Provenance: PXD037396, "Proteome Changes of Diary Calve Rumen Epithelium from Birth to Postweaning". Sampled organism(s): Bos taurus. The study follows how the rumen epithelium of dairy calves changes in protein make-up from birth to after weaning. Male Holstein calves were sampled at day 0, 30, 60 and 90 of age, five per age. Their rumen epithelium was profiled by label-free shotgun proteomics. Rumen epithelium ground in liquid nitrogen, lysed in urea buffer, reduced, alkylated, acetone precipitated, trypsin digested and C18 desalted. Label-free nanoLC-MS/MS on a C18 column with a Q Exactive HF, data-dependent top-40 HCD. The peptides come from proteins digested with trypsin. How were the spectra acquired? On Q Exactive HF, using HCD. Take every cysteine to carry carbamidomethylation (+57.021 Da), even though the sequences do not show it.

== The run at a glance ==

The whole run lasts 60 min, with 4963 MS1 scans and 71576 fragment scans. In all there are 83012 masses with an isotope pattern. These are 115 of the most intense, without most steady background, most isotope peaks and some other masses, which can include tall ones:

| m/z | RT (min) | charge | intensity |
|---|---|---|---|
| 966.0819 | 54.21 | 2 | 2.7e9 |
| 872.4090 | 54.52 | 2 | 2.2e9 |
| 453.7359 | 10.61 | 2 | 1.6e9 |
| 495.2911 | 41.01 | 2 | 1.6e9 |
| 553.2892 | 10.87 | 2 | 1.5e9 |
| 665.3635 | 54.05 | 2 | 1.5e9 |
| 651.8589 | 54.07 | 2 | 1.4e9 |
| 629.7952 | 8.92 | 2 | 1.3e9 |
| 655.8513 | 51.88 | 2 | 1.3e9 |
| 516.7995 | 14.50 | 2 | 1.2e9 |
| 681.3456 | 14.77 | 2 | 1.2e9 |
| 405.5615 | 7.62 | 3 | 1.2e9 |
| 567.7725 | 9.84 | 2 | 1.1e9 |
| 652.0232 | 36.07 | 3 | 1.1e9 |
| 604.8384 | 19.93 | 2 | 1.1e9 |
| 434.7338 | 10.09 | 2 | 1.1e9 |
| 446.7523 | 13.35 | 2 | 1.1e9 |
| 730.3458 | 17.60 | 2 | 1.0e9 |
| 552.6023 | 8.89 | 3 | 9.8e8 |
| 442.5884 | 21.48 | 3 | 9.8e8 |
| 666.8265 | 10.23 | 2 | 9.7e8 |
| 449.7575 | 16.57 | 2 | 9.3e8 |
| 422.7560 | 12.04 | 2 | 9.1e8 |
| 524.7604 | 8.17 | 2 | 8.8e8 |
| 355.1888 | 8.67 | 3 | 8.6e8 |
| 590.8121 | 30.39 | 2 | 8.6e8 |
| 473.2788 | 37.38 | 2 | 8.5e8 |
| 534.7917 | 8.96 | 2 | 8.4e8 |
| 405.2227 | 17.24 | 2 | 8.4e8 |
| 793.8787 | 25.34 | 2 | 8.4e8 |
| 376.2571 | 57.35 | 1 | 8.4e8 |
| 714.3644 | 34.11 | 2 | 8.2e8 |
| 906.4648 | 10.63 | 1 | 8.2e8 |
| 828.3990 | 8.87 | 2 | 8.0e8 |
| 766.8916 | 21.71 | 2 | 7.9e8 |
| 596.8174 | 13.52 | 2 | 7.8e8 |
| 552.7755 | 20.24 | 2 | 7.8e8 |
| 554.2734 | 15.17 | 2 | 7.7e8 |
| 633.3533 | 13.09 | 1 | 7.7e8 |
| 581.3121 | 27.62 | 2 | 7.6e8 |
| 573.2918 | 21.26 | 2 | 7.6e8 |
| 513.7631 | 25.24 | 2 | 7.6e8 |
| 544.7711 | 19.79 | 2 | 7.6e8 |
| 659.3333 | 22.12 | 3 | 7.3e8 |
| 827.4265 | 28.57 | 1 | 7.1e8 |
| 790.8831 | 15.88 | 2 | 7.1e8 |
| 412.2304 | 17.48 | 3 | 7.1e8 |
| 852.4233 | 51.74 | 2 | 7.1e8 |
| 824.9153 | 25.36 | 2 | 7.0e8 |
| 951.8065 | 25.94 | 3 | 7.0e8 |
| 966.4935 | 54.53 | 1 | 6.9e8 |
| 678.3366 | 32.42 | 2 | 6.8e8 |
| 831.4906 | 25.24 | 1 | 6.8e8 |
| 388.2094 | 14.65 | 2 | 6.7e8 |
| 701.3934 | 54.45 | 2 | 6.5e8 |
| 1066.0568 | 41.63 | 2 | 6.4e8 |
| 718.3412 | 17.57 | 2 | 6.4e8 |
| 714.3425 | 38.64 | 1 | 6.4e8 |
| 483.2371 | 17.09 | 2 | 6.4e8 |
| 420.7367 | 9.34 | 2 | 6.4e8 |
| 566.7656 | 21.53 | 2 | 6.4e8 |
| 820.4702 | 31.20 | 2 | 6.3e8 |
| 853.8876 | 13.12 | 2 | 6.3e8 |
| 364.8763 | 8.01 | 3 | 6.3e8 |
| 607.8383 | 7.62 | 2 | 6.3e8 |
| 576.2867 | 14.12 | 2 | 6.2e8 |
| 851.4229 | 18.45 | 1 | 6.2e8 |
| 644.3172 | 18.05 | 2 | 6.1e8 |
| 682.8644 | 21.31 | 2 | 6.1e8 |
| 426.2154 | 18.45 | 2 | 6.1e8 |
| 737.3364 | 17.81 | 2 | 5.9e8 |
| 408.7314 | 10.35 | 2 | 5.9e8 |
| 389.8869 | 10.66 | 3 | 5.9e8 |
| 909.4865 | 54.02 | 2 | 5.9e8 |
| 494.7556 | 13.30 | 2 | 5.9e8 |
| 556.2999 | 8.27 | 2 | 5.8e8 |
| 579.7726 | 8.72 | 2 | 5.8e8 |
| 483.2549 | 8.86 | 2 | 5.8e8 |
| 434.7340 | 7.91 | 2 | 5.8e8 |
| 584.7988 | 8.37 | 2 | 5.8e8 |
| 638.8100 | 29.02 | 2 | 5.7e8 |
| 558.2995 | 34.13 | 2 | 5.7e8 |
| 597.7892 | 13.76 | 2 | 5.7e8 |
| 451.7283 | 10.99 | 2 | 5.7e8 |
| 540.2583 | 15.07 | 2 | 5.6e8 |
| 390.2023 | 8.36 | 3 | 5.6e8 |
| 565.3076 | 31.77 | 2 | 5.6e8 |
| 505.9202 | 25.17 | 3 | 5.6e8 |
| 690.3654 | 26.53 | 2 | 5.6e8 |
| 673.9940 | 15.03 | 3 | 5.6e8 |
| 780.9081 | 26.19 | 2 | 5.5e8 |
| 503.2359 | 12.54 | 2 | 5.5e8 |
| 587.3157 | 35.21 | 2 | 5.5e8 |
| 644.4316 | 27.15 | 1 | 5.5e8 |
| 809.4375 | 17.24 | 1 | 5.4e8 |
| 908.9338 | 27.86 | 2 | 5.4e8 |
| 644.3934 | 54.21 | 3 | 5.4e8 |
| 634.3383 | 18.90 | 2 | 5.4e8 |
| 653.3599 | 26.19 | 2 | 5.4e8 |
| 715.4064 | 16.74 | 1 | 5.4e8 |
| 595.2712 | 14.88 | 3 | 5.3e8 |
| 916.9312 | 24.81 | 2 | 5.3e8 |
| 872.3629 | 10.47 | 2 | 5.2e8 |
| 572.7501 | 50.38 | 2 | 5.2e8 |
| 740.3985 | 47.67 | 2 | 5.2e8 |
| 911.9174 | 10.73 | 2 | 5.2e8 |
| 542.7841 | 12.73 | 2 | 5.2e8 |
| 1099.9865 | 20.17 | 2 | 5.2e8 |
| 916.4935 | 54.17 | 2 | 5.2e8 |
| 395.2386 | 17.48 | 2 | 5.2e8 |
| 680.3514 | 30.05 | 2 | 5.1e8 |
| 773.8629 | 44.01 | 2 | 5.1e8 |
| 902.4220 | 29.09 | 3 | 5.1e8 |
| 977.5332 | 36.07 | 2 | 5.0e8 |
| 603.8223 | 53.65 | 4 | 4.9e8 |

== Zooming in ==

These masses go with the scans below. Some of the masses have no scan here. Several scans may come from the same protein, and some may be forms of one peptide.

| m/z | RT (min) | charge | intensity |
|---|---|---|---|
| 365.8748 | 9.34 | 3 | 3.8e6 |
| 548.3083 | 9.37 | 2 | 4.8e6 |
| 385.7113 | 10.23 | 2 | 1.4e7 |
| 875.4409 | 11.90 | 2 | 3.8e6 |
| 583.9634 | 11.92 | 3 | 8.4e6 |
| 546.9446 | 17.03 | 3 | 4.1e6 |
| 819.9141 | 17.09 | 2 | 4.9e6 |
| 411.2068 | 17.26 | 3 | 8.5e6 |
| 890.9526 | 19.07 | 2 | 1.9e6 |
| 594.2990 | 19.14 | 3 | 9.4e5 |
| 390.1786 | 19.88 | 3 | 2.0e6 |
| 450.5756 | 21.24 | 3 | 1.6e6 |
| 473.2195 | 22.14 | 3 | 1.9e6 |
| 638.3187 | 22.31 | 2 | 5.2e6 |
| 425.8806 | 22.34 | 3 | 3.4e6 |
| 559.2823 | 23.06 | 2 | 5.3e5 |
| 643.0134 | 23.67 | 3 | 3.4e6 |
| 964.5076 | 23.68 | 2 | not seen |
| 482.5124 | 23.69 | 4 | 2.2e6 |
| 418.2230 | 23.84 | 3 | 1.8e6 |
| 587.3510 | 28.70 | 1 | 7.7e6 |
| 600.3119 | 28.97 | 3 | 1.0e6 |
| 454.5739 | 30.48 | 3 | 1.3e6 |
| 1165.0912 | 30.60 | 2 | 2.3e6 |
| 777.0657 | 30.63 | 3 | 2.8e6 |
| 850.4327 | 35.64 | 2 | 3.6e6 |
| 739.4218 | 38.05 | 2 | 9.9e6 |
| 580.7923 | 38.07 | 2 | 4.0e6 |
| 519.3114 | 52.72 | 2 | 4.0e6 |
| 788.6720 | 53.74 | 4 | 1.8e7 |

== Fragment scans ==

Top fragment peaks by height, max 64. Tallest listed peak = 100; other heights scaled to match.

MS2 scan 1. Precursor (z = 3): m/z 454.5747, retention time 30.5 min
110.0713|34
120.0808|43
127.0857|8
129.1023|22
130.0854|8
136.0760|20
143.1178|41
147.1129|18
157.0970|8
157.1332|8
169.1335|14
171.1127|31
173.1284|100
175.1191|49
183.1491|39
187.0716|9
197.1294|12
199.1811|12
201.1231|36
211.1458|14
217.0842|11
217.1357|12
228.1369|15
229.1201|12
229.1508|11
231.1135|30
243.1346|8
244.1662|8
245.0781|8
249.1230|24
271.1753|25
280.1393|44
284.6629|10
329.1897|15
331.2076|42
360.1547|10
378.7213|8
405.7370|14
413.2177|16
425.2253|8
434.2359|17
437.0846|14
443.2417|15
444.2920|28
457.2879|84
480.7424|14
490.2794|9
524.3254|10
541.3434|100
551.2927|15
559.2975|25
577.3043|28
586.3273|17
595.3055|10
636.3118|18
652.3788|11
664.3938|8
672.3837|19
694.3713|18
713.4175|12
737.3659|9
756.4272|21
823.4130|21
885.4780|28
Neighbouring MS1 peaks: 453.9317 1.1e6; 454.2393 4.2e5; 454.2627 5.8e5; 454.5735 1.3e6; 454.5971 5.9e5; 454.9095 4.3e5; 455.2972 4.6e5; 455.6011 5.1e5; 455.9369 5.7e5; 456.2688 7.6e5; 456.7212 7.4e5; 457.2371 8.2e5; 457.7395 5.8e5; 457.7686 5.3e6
Leading candidate: EFTVEGLEPGRK (0.90)
Matched peaks: y1+ (147.1129) | y4+ (457.2879) | y4++ (229.1508) | y5+ (586.3273) | y7+ (756.4272) | y7++ (378.7213) | y8+ (885.4780) | y8++ (443.2417) | y1-H2O+ (129.1023) | y1-NH3+ (130.0854) | y5-H2O++ (284.6629) | y8-H2O++ (434.2359) | b3-H2O+ (360.1547) | a2+ (249.1230) | imm. F (120.0808)
Looks chimeric with: AAHPLSIEPIGVR [z=3] - y1+ (175.1191) | b3+ (280.1393) | y3+ (331.2076) | y4+ (444.2920) | b5+ (490.2794) | y5+ (541.3434) | b6+ (577.3043)

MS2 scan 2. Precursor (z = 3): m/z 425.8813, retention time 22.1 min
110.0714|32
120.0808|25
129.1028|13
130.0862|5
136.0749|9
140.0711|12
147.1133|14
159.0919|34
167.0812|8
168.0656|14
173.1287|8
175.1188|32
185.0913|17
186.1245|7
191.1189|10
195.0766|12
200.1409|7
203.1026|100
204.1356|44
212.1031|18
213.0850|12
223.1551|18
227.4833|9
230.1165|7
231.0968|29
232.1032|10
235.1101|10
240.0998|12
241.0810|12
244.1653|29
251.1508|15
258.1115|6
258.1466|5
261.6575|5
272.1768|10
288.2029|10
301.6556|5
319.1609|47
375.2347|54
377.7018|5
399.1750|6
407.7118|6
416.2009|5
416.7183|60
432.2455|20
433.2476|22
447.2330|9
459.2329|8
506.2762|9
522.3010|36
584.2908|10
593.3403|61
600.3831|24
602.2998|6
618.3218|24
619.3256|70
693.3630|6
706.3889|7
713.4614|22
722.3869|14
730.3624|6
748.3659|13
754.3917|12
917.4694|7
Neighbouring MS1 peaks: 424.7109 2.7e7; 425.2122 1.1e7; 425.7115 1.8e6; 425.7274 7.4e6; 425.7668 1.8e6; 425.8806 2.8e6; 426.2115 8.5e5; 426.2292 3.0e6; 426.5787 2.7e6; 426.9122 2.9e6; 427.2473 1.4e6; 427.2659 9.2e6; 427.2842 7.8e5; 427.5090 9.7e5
Leading candidate: MNLYGLHSGQR (0.90)
Matched peaks: y1+ (175.1188) | y4+ (447.2330) | y5+ (584.2908) | y7+ (754.3917) | y7++ (377.7018) | y8+ (917.4694) | y8++ (459.2329) | imm. H (110.0714) | imm. Y (136.0749)
Looks chimeric with: QEAFSIR [z=2] - y2+ (288.2029) | y3+ (375.2347) | y4+ (522.3010) | y5+ (593.3403) | y6+ (722.3869)

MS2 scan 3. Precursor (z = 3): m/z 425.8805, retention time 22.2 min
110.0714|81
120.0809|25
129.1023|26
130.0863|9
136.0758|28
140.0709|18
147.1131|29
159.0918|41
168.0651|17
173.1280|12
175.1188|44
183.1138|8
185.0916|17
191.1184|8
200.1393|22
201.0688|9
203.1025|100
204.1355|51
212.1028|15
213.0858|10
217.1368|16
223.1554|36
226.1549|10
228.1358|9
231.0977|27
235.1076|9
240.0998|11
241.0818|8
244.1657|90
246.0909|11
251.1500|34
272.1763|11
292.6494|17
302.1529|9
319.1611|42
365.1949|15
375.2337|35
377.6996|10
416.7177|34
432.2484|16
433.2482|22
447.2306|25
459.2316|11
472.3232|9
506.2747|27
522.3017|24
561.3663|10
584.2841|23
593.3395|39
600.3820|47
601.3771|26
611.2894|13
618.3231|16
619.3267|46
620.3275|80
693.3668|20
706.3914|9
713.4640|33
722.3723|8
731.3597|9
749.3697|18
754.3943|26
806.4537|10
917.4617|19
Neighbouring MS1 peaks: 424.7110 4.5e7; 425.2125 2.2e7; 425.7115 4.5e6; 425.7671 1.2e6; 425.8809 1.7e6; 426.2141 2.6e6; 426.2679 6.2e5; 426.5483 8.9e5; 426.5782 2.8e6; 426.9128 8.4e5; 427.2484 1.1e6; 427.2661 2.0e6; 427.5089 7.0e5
The same precursor as scan 2 and at about the same time. The peaks in common include scan 2's y1+, y4+, y5+, y7+, y7++, y8+ and y8++.
Leading candidate: MNLYGLHSGQR (0.99)
Matched peaks: y1+ (175.1188) | y4+ (447.2306) | y5+ (584.2841) | y5++ (292.6494) | y7+ (754.3943) | y7++ (377.6996) | y8+ (917.4617) | y8++ (459.2316) | b2+ (246.0909) | imm. H (110.0714) | imm. Y (136.0758)

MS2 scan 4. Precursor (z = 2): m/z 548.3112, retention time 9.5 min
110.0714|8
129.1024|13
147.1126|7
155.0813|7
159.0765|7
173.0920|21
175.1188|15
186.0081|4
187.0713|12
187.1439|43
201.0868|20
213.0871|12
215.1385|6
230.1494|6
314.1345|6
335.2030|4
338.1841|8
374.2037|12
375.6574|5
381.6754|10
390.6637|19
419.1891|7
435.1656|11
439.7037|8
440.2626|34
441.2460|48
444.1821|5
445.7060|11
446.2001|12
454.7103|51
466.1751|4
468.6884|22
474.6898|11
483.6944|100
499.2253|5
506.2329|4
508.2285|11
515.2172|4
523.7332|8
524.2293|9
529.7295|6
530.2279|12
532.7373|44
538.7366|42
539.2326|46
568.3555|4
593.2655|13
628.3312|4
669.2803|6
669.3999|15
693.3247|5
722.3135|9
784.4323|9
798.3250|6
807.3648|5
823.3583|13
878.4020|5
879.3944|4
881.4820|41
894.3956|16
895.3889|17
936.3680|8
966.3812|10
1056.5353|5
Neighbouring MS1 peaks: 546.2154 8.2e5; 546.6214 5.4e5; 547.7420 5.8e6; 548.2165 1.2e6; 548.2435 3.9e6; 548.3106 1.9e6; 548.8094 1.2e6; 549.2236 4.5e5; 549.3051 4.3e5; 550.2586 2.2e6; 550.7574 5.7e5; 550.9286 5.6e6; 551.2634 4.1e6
Leading candidate: TLPDTKPAPR (0.99)
Matched peaks: y1+ (175.1188) | y4+ (440.2626) | y5+ (568.3555) | y6+ (669.3999) | y6++ (335.2030) | y7+ (784.4323) | y8+ (881.4820) | y8++ (441.2460) | b2+ (215.1385) | a2+ (187.1439) | int. PDT (314.1345)

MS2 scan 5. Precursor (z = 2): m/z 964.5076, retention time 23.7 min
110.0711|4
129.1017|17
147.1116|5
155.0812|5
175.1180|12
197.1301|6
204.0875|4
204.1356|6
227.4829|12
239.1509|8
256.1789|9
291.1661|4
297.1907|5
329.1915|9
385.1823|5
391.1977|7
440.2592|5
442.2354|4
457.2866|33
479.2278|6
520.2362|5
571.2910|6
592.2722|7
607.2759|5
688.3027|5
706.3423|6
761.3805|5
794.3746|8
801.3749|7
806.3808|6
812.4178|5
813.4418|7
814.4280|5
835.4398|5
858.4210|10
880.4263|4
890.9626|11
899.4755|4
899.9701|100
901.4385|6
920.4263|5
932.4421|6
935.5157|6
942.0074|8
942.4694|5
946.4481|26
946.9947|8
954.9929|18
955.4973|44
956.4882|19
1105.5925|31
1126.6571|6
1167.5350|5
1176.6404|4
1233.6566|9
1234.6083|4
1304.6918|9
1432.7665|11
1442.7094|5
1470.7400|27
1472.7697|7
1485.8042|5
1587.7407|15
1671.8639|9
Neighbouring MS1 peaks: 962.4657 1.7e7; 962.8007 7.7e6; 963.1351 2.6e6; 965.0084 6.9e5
Leading candidate: VRGEETEVTIGGLEPGRK as its M+1 isotope (0.70)
Matched peaks: y1+ (147.1116) | y4+ (457.2866) | y8+ (813.4418) | y11+ (1126.6571) | y14+ (1485.8042) | y16+ (1671.8639) | b2+ (256.1789) | b4+ (442.2354) | b5+ (571.2910) | b7+ (801.3749) | b14+ (1470.7400) | b17++ (890.9626) | y1-H2O+ (129.1017) | y4-NH3+ (440.2592) | b2-NH3+ (239.1509) | precursor-H2O++ (954.9929) | precursor-NH3++ (955.4973)

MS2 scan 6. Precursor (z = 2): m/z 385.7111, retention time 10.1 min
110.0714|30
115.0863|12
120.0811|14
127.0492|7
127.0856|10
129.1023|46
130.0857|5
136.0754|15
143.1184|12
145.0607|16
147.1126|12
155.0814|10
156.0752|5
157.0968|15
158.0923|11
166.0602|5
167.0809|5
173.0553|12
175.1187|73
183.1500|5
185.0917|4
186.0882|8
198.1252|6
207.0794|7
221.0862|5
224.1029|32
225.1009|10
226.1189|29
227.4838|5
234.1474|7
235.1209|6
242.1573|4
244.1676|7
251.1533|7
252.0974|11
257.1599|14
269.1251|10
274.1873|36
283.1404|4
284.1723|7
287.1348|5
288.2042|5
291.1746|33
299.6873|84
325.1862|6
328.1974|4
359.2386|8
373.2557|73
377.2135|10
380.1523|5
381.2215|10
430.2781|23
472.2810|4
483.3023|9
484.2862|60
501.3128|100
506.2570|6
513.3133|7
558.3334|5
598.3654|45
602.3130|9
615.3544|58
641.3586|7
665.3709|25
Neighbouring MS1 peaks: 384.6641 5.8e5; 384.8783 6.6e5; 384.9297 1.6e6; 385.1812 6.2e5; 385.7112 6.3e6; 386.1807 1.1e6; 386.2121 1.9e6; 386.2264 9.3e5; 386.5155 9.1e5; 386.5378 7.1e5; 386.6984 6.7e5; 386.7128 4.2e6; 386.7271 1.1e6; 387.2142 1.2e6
Leading candidate: DGPQVVR (0.99)
Matched peaks: y1+ (175.1187) | y2+ (274.1873) | y3+ (373.2557) | y4+ (501.3128) | y5+ (598.3654) | y5++ (299.6873) | y6++ (328.1974) | b2+ (173.0553) | y1-NH3+ (158.0923) | y2-NH3+ (257.1599) | y4-H2O+ (483.3023) | y4-NH3+ (484.2862) | y5-NH3++ (291.1746) | b3-H2O+ (252.0974) | b4-H2O+ (380.1523) | a2+ (145.0607) | int. GP-CO (127.0856) | int. GP (155.0814) | int. PQ-CO (198.1252) | int. PQ (226.1189) | int. GPQ (283.1404) | int. PQV (325.1862)

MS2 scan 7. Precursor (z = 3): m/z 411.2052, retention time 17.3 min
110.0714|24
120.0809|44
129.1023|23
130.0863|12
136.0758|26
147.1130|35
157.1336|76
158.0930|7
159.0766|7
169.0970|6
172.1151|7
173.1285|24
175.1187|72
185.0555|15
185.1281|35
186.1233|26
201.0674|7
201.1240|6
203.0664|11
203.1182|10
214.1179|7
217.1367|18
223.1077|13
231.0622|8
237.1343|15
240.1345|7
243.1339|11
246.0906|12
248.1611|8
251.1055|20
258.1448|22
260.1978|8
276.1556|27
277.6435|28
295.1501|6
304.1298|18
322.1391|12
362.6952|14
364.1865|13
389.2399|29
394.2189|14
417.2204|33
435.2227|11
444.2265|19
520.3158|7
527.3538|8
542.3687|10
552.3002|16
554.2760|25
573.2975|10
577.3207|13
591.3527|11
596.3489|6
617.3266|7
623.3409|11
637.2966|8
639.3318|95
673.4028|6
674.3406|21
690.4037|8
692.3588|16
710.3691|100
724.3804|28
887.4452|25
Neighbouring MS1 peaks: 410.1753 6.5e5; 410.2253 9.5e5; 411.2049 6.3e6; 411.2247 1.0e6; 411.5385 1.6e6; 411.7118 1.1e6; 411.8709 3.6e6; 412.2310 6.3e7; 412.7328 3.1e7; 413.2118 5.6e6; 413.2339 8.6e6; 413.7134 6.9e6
Leading candidate: MNVYGLHGGQR (0.99)
Matched peaks: y1+ (175.1187) | y4+ (417.2204) | y5+ (554.2760) | y5++ (277.6435) | y7+ (724.3804) | y7++ (362.6952) | y8+ (887.4452) | y8++ (444.2265) | b2+ (246.0906) | y1-NH3+ (158.0930) | imm. H (110.0714) | imm. Y (136.0758)

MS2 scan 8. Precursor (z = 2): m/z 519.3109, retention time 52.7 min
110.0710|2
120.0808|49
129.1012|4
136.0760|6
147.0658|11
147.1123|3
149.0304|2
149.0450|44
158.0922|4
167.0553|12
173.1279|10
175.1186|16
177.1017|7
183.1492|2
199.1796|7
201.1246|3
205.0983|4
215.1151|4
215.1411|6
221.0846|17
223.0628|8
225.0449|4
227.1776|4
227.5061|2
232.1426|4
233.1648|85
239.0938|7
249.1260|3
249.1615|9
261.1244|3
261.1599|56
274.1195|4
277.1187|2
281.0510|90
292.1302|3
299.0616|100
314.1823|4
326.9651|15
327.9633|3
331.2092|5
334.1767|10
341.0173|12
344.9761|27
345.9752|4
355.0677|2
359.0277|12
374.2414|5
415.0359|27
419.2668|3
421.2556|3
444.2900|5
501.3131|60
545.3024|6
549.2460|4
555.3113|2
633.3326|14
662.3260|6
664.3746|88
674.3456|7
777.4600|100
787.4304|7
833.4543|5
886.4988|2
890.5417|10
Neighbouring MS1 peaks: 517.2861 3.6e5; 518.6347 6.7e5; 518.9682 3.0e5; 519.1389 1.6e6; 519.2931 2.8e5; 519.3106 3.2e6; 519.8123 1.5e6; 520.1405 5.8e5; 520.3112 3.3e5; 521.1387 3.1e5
Leading candidate: FLLYGLVGR (0.99)
Matched peaks: y1+ (175.1186) | y2+ (232.1426) | y3+ (331.2092) | y4+ (444.2900) | y5+ (501.3131) | y6+ (664.3746) | y7+ (777.4600) | y8+ (890.5417) | b2+ (261.1599) | b3+ (374.2414) | y1-NH3+ (158.0922) | y2-NH3+ (215.1151) | y3-NH3+ (314.1823) | a2+ (233.1648) | int. LYG (334.1767) | imm. F (120.0808) | imm. Y (136.0760)
Looks chimeric with: GFSIPDVFR [z=2] - b2+ (205.0983) | b3+ (292.1302) | y3+ (421.2556) | y5+ (633.3326) | y7+ (833.4543)

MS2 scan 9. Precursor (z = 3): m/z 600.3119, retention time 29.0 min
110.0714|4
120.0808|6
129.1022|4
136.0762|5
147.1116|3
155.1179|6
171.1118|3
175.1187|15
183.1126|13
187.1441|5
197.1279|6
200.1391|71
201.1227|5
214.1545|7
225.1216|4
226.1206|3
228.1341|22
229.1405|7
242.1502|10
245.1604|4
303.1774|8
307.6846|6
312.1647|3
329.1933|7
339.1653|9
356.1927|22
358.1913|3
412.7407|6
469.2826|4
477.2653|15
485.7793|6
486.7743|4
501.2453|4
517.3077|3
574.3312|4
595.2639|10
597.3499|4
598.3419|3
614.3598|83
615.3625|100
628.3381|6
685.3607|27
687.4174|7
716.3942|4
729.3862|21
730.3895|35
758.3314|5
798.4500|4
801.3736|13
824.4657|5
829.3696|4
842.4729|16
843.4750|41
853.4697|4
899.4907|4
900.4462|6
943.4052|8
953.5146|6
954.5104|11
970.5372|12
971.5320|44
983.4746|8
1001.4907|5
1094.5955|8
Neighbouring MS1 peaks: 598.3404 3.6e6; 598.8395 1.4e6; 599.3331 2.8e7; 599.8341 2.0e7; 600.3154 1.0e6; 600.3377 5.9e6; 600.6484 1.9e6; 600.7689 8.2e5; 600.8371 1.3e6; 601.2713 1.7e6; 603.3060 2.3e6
Leading candidate: VRGEETEVTIGGLEPGR (0.90)
Matched peaks: y1+ (175.1187) | y3+ (329.1933) | y6+ (628.3381) | y7+ (685.3607) | y8+ (798.4500) | y9+ (899.4907) | b7+ (801.3736) | b8+ (900.4462) | b9+ (1001.4907) | b9++ (501.2453) | y3-NH3+ (312.1647) | b2-NH3++ (120.0808) | b9-H2O+ (983.4746)
Looks chimeric with: AWNAYPYCR [z=2] - y4+ (595.2639) | y5+ (758.3314) | y6+ (829.3696) | y7+ (943.4052)

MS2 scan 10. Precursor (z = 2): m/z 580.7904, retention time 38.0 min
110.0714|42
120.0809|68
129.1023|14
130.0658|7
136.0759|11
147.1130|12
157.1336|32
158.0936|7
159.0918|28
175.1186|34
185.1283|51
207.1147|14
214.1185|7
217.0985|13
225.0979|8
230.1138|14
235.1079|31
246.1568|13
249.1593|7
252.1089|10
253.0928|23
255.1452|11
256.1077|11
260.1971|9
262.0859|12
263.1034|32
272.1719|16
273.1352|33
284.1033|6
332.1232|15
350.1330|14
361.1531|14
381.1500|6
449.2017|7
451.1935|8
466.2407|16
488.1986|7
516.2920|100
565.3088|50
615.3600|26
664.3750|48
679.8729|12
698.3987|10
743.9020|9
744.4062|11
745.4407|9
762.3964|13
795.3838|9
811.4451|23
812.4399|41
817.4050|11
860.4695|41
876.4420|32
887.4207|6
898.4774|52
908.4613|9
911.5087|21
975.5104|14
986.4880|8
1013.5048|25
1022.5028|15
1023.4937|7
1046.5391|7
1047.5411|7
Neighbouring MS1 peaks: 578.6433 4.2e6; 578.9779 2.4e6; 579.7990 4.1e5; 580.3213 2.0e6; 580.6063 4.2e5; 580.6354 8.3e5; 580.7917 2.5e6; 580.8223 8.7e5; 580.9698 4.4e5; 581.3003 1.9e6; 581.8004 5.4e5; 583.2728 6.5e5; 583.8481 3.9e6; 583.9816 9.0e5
Leading candidate: FDSFVVQYR (0.99)
Matched peaks: y1+ (175.1186) | y3+ (466.2407) | y4+ (565.3088) | y5+ (664.3750) | y6+ (811.4451) | y7+ (898.4774) | y8+ (1013.5048) | b2+ (263.1034) | b3+ (350.1330) | y1-NH3+ (158.0936) | b3-H2O+ (332.1232) | a2+ (235.1079) | int. DSFV (449.2017) | imm. F (120.0809) | imm. Y (136.0759)

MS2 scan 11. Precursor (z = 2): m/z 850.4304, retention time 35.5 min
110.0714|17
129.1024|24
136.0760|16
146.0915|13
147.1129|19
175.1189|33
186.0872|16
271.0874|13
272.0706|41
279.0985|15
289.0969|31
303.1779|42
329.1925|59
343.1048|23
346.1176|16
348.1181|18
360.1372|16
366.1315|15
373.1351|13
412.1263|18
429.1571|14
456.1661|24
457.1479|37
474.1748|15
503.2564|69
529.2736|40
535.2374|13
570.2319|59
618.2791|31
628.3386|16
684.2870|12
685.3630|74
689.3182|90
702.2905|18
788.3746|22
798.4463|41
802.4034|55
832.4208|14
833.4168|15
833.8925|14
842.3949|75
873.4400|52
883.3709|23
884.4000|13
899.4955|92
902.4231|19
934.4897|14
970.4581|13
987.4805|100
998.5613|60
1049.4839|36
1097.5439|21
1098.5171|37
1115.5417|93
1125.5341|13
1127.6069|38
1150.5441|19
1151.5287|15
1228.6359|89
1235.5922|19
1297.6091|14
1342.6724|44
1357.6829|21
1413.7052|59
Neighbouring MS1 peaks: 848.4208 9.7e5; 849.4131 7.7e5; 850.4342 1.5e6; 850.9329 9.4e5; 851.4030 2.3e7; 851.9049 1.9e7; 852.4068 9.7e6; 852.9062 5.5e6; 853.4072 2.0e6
Leading candidate: VGGEETEVTIGGLEPGR (0.99)
Matched peaks: y1+ (175.1189) | y3+ (329.1925) | y6+ (628.3386) | y7+ (685.3630) | y8+ (798.4463) | y9+ (899.4955) | y10+ (998.5613) | y11+ (1127.6069) | y12+ (1228.6359) | y13+ (1357.6829) | b7+ (702.2905) | b9+ (902.4231) | b7-H2O+ (684.2870) | b9-H2O+ (884.4000) | a2+ (129.1024) | int. EET (360.1372) | int. GGEE (373.1351)
Looks chimeric with: QCANLQNAIADAEQR [z=2] - b2+ (289.0969) | y2+ (303.1779) | b4+ (474.1748) | y4+ (503.2564) | y5+ (618.2791) | y6+ (689.3182) | y7+ (802.4034) | y8+ (873.4400) | y9+ (987.4805) | y10+ (1115.5417) | y12+ (1342.6724) | y13+ (1413.7052)

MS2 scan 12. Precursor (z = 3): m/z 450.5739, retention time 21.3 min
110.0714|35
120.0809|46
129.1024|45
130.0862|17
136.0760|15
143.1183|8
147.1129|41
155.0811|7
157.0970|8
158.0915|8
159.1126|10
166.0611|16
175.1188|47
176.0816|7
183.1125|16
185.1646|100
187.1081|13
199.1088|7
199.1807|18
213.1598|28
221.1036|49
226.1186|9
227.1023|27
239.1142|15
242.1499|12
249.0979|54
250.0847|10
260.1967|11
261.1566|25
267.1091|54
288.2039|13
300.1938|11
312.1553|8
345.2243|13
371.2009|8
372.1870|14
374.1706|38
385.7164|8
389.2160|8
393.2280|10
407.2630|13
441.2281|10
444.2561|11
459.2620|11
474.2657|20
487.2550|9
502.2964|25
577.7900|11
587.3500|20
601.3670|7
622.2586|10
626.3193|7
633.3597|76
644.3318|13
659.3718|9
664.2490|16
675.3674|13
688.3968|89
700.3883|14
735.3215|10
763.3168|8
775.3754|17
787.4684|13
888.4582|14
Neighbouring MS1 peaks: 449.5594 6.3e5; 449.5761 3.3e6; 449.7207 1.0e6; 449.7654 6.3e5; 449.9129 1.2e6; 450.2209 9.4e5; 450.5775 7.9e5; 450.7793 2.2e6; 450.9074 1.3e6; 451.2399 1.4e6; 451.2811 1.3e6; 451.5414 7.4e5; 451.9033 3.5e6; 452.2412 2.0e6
Leading candidate: VGPAHIEAMTAPR (0.75) or GPSYGLSAEVKNK (0.05)
Different peptides fit this precursor.
Matched peaks, assuming the first: y1+ (175.1188) | y4+ (444.2561) | y7+ (775.3754) | y8+ (888.4582) | b2+ (157.0970) | y1-NH3+ (158.0915) | a2+ (129.1024) | imm. H (110.0714)
Looks chimeric with: LVSVLQNK [z=2] - y1+ (147.1129) | b2+ (213.1598) | y2+ (261.1566) | b3+ (300.1938) | y3+ (389.2160) | y4+ (502.2964) | y5+ (601.3670) | y6+ (688.3968) | y7+ (787.4684)

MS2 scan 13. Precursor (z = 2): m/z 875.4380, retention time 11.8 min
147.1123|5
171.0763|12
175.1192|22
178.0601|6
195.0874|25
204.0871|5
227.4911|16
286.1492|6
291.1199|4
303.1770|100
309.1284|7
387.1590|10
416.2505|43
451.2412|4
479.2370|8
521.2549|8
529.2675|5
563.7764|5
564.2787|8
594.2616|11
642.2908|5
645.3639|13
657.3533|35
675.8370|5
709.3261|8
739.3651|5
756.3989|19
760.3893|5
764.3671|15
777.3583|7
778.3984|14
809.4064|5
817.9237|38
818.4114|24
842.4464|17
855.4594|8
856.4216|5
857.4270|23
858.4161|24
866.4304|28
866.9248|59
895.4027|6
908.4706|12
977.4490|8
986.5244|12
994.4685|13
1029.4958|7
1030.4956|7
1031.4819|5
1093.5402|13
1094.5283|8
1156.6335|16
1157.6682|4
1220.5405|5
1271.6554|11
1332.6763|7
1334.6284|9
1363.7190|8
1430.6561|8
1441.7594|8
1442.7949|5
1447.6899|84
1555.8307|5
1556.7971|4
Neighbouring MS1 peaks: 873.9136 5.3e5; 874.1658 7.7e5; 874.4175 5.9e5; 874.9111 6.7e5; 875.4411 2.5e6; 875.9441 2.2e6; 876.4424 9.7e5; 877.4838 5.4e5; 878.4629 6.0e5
Leading candidate: DRDGQSHVVPVAADQR (0.90)
Matched peaks: y1+ (175.1192) | y2+ (303.1770) | y7+ (756.3989) | y8+ (855.4594) | y13+ (1363.7190) | y15++ (817.9237) | b3+ (387.1590) | b8+ (895.4027) | b9+ (994.4685) | b13+ (1332.6763) | b14+ (1447.6899) | y2-NH3+ (286.1492) | y7-NH3+ (739.3651) | y15-NH3++ (809.4064) | b9-NH3+ (977.4490) | b14-NH3+ (1430.6561) | precursor-H2O++ (866.4304) | precursor-NH3++ (866.9248)

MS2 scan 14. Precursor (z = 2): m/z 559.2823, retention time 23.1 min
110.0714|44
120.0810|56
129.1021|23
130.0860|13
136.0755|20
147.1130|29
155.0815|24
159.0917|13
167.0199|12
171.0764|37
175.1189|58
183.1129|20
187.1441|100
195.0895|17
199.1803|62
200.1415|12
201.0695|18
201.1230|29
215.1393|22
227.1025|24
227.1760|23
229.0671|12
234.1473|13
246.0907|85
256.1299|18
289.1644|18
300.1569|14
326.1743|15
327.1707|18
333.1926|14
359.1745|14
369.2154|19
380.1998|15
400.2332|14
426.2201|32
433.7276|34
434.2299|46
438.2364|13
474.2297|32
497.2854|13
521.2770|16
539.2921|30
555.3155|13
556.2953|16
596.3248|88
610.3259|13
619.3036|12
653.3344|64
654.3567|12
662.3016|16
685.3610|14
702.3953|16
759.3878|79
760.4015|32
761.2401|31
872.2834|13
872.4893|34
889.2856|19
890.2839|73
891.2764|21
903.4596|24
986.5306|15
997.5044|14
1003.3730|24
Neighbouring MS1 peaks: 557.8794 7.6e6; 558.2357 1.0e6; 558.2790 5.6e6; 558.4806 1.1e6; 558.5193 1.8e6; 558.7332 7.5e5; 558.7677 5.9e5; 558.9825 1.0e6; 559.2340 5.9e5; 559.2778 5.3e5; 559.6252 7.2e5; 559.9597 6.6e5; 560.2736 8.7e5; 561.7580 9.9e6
Leading candidate: MNLYGLHGGR (0.99)
Matched peaks: y1+ (175.1189) | y3+ (289.1644) | y4+ (426.2201) | y6+ (596.3248) | y7+ (759.3878) | y7++ (380.1998) | y9+ (986.5306) | b2+ (246.0907) | b3+ (359.1745) | b2-NH3+ (229.0671) | imm. H (110.0714) | imm. Y (136.0755)

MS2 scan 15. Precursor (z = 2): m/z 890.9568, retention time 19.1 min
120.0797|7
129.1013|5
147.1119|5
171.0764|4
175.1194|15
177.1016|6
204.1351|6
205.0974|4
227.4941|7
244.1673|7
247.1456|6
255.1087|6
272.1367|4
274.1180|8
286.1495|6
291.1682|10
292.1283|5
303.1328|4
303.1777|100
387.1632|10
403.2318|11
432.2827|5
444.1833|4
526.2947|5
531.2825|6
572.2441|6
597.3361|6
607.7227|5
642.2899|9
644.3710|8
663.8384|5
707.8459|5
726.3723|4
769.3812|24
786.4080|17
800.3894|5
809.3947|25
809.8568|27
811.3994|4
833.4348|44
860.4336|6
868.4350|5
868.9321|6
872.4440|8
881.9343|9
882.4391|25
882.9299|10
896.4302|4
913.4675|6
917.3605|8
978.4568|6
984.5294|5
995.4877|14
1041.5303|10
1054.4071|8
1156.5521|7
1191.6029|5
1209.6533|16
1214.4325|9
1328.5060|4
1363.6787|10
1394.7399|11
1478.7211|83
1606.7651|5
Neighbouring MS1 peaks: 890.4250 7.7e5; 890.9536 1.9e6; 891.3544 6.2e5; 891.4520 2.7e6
Leading candidate: DRDGQPQVVPVATDQR (0.99)
Matched peaks: y1+ (175.1194) | y2+ (303.1777) | y7+ (786.4080) | y9+ (984.5294) | y11+ (1209.6533) | y13+ (1394.7399) | y15++ (833.4348) | b2+ (272.1367) | b3+ (387.1632) | b4+ (444.1833) | b5+ (572.2441) | b8+ (896.4302) | b9+ (995.4877) | b11+ (1191.6029) | b13+ (1363.6787) | b14+ (1478.7211) | b15+ (1606.7651) | y2-NH3+ (286.1495) | y7-NH3+ (769.3812) | y8-NH3+ (868.4350) | b2-NH3+ (255.1087) | b9-NH3+ (978.4568) | precursor-H2O++ (881.9343) | precursor-NH3++ (882.4391)

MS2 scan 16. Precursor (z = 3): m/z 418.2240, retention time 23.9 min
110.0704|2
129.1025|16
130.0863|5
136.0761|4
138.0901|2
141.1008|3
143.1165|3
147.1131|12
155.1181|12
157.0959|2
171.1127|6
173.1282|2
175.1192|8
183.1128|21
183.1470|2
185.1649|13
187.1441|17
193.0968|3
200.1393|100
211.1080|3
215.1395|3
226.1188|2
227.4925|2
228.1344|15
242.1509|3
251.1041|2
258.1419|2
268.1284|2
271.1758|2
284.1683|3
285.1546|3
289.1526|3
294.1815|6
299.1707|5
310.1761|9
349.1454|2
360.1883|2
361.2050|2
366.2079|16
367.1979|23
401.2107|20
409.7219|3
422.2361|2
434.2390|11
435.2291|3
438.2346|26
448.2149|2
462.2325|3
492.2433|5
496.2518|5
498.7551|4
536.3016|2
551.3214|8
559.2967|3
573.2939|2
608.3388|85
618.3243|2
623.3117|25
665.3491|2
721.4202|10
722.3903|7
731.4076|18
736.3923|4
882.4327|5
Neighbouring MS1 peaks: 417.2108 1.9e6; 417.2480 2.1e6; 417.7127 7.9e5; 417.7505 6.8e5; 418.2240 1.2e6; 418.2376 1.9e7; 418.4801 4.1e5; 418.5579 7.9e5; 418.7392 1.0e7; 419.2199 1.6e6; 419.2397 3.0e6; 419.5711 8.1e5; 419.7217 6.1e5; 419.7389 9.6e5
Leading candidate: GVTISGLEPDHK (0.90)
Matched peaks: y1+ (147.1131) | y2+ (284.1683) | y4+ (496.2518) | y8+ (882.4327) | b2+ (157.0959) | b3+ (258.1419) | y1-NH3+ (130.0863) | a2+ (129.1025) | imm. H (110.0704)
Looks chimeric with: NLGLAGYK [z=2] - b2+ (228.1344) | b3+ (285.1546) | y2+ (310.1761) | y3+ (367.1979) | y4+ (438.2346) | y6+ (608.3388) | y7+ (721.4202)

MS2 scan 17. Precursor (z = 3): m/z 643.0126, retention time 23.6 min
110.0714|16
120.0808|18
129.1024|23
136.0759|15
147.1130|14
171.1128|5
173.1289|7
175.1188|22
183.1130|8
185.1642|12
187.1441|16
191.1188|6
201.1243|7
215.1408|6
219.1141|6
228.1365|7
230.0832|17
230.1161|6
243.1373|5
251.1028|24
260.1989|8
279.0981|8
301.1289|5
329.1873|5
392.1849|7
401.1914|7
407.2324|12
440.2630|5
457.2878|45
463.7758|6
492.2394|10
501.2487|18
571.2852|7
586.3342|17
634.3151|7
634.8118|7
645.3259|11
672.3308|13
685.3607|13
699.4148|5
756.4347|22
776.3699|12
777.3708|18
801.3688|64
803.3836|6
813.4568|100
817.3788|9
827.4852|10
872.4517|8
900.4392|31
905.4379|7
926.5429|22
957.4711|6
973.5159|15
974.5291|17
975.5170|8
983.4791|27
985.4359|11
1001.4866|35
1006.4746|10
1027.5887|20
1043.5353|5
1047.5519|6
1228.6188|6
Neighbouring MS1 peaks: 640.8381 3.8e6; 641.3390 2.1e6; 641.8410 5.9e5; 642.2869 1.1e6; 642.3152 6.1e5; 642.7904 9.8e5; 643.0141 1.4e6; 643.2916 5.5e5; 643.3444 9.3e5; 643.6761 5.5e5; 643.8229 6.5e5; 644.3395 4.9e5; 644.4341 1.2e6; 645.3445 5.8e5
Compared with scan 9, this peptide measures about 128.10 Da heavier. Recurring here: that scan's b7+, b8+, b9+ and b9++. Shifted by that mass: scan 9's y3+ to 457.2878 (y4+ here), y6+ to 756.4347 (y7+ here), y7+ to 813.4568 (y8+ here), y8+ to 926.5429 (y9+ here), y9+ to 1027.5887 (y10+ here).
Leading candidate: VRGEETEVTIGGLEPGRK (0.99)
Matched peaks: y1+ (147.1130) | y4+ (457.2878) | y5+ (586.3342) | y6+ (699.4148) | y7+ (756.4347) | y8+ (813.4568) | y8++ (407.2324) | y9+ (926.5429) | y9++ (463.7758) | y10+ (1027.5887) | b5+ (571.2852) | b6+ (672.3308) | b7+ (801.3688) | b7++ (401.1914) | b8+ (900.4392) | b9+ (1001.4866) | b9++ (501.2487) | b12+ (1228.6188) | y1-H2O+ (129.1024) | y4-NH3+ (440.2630) | b2-NH3++ (120.0808) | b7-H2O++ (392.1849) | b9-H2O+ (983.4791) | b9-H2O++ (492.2394) | a8+ (872.4517) | int. IG (171.1128) | int. VT-CO (173.1289) | int. VT-H2O (183.1130) | int. TI-CO (187.1441) | int. VT (201.1243) | int. TI (215.1408) | int. IGG (228.1365)

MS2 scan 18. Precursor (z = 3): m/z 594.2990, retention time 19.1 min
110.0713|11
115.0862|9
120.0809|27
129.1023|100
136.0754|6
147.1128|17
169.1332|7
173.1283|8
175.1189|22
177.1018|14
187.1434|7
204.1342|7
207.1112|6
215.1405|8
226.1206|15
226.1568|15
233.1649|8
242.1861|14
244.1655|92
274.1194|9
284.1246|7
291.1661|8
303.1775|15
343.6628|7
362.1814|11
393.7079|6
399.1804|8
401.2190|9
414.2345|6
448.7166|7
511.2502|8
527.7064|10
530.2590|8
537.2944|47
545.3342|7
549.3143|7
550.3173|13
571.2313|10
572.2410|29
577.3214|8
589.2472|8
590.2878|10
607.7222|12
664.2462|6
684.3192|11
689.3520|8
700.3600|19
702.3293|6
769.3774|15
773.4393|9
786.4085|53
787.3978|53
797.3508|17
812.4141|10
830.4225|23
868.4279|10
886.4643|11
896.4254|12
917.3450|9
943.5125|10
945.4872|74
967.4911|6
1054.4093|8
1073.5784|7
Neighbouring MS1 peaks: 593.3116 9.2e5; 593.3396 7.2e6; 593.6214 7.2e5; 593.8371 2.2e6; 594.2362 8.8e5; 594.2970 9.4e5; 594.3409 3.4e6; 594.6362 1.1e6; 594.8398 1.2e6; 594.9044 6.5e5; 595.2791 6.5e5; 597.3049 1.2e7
Same neutral mass as scan 15, at another charge and at about the same time. Recurring here: that scan's b5+, b8+, y1+, y2+ and y7+.
Leading candidate: DRDGQPQVVPVATDQR (0.99)
Matched peaks: y1+ (175.1189) | y2+ (303.1775) | y5+ (590.2878) | y6+ (689.3520) | y7+ (786.4085) | y7++ (393.7079) | b5+ (572.2410) | b7+ (797.3508) | b7++ (399.1804) | b8+ (896.4254) | b8++ (448.7166) | y7-NH3+ (769.3774) | a8+ (868.4279)

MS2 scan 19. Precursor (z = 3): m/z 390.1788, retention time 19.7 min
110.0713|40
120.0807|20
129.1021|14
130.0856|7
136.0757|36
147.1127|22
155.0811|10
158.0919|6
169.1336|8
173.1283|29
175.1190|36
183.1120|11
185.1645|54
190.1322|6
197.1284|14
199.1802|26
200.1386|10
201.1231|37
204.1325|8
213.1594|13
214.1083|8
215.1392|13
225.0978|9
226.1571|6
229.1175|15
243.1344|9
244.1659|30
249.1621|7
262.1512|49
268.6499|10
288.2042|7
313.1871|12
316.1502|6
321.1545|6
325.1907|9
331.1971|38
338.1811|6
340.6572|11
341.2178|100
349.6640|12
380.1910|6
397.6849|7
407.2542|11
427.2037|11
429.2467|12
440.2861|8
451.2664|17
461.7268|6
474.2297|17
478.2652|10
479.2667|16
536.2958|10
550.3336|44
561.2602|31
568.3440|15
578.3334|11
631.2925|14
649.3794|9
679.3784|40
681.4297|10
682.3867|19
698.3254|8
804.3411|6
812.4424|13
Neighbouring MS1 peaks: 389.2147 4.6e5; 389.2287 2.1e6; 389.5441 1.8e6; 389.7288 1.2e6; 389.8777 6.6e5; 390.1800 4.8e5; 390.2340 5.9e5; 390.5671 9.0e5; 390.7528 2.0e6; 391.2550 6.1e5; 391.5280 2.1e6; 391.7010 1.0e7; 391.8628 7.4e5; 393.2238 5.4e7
Leading candidate: M[Oxidation]NLYGFHDR (0.90)
Matched peaks: y1+ (175.1190) | y3+ (427.2037) | y3++ (214.1083) | y5+ (631.2925) | y5++ (316.1502) | y6++ (397.6849) | y1-NH3+ (158.0919) | imm. H (110.0713) | imm. F (120.0807) | imm. Y (136.0757)
Looks chimeric with: VIQVPPK [z=2] - y1+ (147.1127) | b2+ (213.1594) | y2+ (244.1659) | b3+ (341.2178) | b4+ (440.2861) | y5+ (568.3440) | y6+ (681.4297)

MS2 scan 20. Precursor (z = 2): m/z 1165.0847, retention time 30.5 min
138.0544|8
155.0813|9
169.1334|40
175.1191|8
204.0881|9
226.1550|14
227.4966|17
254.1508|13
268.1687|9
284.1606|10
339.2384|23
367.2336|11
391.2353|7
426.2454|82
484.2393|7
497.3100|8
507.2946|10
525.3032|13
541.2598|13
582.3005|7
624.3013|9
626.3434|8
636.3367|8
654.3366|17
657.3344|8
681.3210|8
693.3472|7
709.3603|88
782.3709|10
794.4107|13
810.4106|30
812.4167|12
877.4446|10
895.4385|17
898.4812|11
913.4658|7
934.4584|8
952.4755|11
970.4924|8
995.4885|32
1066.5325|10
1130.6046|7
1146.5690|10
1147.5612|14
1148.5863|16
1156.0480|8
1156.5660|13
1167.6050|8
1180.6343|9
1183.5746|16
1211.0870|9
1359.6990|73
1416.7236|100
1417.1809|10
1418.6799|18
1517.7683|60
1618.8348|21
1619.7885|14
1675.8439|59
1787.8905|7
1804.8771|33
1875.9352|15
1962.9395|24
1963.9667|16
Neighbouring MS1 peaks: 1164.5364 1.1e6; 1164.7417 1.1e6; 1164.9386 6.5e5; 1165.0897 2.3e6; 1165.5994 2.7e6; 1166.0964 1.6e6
Leading candidate: LGPVSAEGTTGPVPAGQTPGEPGPR (0.99)
Matched peaks: y1+ (175.1191) | y4+ (426.2454) | y7+ (709.3603) | y8+ (810.4106) | y10+ (995.4885) | y11+ (1066.5325) | y12++ (582.3005) | y14+ (1359.6990) | y15+ (1416.7236) | y16+ (1517.7683) | y17+ (1618.8348) | y18+ (1675.8439) | y19+ (1804.8771) | y20+ (1875.9352) | y21+ (1962.9395) | b3+ (268.1687) | b4+ (367.2336) | b6+ (525.3032) | b7+ (654.3366) | b9+ (812.4167) | b10+ (913.4658) | b11+ (970.4924) | y12-NH3+ (1146.5690) | b6-H2O+ (507.2946) | b7-H2O+ (636.3367) | b8-H2O+ (693.3472) | b9-H2O+ (794.4107) | b10-H2O+ (895.4385) | b11-H2O+ (952.4755) | b13-H2O+ (1148.5863) | a4+ (339.2384) | a6+ (497.3100) | precursor-NH3++ (1156.5660) | int. GP (155.0813) | int. GPV (254.1508) | int. PVS (284.1606) | int. PVSAE (484.2393) | int. PVSAEG (541.2598)

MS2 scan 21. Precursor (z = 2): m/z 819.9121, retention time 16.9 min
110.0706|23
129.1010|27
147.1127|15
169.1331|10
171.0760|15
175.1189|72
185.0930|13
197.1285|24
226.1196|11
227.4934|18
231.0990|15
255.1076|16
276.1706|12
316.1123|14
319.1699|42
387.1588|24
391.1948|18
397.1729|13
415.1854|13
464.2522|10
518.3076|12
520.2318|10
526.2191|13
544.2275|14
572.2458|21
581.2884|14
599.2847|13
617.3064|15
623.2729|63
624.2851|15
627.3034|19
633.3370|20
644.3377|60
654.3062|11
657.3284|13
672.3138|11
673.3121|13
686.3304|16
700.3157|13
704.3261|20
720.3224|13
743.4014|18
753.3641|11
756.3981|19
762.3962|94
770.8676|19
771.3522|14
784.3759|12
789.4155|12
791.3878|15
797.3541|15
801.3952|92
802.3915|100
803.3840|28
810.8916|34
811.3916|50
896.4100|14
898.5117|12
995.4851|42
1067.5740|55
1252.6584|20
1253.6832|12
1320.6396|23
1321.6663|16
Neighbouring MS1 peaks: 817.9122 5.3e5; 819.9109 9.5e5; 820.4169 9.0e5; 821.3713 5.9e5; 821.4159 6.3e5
Leading candidate: DRDGQPQVVPVEGSR (0.99)
Matched peaks: y1+ (175.1189) | y3+ (319.1699) | y6+ (644.3377) | y7+ (743.4014) | y10+ (1067.5740) | y12+ (1252.6584) | y14++ (762.3962) | b3+ (387.1588) | b5+ (572.2458) | b7+ (797.3541) | b8+ (896.4100) | b9+ (995.4851) | b12+ (1320.6396) | y6-NH3+ (627.3034) | b2-NH3+ (255.1076) | precursor-NH3++ (811.3916)

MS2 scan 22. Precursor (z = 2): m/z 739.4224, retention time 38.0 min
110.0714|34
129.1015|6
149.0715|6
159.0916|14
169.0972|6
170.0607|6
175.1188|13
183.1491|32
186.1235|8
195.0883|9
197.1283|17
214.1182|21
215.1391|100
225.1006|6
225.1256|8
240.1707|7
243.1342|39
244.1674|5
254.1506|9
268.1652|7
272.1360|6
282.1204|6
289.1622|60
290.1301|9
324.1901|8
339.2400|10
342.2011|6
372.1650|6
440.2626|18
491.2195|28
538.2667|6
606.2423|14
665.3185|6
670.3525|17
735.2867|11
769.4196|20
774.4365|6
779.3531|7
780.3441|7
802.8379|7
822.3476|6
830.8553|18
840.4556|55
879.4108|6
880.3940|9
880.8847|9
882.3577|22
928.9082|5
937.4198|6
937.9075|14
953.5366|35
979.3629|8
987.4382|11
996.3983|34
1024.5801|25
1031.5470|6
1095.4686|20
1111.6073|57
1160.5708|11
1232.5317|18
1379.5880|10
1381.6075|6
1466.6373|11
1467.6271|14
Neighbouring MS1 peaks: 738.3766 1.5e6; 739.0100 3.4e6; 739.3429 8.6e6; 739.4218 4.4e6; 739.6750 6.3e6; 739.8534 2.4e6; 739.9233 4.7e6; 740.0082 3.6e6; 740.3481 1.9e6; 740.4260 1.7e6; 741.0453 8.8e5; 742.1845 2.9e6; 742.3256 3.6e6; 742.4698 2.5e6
Leading candidate: VGPISAIAVTEPAPR (0.99)
Matched peaks: y1+ (175.1188) | y4+ (440.2626) | y6+ (670.3525) | y7+ (769.4196) | y8+ (840.4556) | y9+ (953.5366) | y10+ (1024.5801) | y11+ (1111.6073) | b3+ (254.1506) | a2+ (129.1015) | int. GPI (268.1652)
Looks chimeric with: EIVNVGHSFHVNFEDSDNR [z=3] - b2+ (243.1342) | y2+ (289.1622) | b3+ (342.2011) | y4+ (491.2195) | y6+ (735.2867) | y7+ (882.3577) | y8+ (996.3983) | y9+ (1095.4686) | y10+ (1232.5317) | y11+ (1379.5880) | y12+ (1466.6373)

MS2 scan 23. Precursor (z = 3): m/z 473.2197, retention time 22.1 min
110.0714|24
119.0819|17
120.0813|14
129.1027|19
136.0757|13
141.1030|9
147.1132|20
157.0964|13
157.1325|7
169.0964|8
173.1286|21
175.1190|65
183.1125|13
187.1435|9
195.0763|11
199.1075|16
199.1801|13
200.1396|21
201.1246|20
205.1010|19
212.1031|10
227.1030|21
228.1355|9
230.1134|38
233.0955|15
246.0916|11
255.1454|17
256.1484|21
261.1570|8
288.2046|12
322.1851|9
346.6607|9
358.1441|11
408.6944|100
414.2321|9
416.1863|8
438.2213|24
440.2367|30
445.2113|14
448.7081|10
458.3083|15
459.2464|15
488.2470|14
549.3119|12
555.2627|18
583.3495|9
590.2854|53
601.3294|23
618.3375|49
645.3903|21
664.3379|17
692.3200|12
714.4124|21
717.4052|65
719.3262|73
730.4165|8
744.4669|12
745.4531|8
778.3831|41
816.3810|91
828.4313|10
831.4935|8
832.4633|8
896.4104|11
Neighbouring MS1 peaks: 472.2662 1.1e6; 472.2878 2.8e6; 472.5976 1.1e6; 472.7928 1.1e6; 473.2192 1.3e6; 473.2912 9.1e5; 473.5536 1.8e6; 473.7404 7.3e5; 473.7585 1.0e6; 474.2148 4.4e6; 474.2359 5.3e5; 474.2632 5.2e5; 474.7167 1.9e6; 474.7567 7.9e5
Leading candidate: MNLYGFHDHQR (0.99)
Matched peaks: y1+ (175.1190) | y3+ (440.2367) | y4+ (555.2627) | y5+ (692.3200) | y5++ (346.6607) | y7+ (896.4104) | y7++ (448.7081) | b2+ (246.0916) | imm. H (110.0714) | imm. F (120.0813) | imm. Y (136.0757)
Looks chimeric with: MPEMHFR [z=2] - y2+ (322.1851) | b3+ (358.1441) | y3+ (459.2464) | y4+ (590.2854) | y5+ (719.3262) | y6+ (816.3810)

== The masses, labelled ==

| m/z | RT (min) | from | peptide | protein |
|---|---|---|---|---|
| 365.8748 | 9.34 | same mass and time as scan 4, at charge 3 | TLPDTKPAPR | TNXB |
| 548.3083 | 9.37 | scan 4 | TLPDTKPAPR | TNXB |
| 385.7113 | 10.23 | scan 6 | DGPQVVR | TNXB |
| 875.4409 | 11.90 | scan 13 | DRDGQSHVVPVAADQR | TNXB |
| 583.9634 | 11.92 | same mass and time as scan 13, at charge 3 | DRDGQSHVVPVAADQR | TNXB |
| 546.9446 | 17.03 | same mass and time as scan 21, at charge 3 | DRDGQPQVVPVEGSR | TNXB |
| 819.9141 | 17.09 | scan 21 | DRDGQPQVVPVEGSR | TNXB |
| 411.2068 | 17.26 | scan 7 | MNVYGLHGGQR | TNXB |
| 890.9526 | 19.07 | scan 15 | DRDGQPQVVPVATDQR | TNXB |
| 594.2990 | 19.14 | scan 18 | DRDGQPQVVPVATDQR | TNXB |
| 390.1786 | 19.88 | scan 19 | M[Oxidation]NLYGFHDR | TNXB |
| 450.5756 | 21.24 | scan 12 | VGPAHIEAMTAPR (uncertain) | TNXB, if the peptide is right |
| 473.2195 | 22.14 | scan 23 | MNLYGFHDHQR | TNXB |
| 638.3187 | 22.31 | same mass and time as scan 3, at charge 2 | MNLYGLHSGQR | TNXB |
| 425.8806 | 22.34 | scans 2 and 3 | MNLYGLHSGQR | TNXB |
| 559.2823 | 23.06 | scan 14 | MNLYGLHGGR | TNXB |
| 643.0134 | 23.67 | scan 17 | VRGEETEVTIGGLEPGRK | TNXB |
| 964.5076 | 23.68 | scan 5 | VRGEETEVTIGGLEPGRK as its M+1 isotope (uncertain) | TNXB, if the peptide is right |
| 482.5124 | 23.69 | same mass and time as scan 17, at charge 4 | VRGEETEVTIGGLEPGRK | TNXB |
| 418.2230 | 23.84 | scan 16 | GVTISGLEPDHK | TNXB |
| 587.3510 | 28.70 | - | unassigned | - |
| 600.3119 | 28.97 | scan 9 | VRGEETEVTIGGLEPGR | TNXB |
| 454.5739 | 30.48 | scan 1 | EFTVEGLEPGRK | TNXB |
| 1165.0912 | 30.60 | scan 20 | LGPVSAEGTTGPVPAGQTPGEPGPR | TNXB |
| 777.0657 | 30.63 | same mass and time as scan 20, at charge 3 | LGPVSAEGTTGPVPAGQTPGEPGPR | TNXB |
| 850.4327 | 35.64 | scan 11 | VGGEETEVTIGGLEPGR | TNXB |
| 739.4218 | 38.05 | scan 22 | VGPISAIAVTEPAPR | TNXB |
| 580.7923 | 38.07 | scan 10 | FDSFVVQYR | TNXB |
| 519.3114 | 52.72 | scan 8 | FLLYGLVGR | TNXB |
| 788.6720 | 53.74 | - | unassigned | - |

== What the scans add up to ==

- Scans 1, 2, 3, 4, 6, 7, 8, 9, 10, 11, 13, 14, 15, 16, 17, 18, 19, 20, 21, 22 and 23: 19 peptides of Tenascin XB (TNXB, A0AAA9RSG2). These scans cover residues 1677-1688, 1691-1699, 1789-1813, 1888-1903, 1918-1928, 1988-2003, 2187-2201, 2228-2242, 2681-2690, 3005-3021, 3025-3035, 3243-3253, 3475-3484, 3548-3556, 3605-3613, 3630-3641 and 3763-3787 of its 4372 residues. Scans 5 and 12 may belong here too.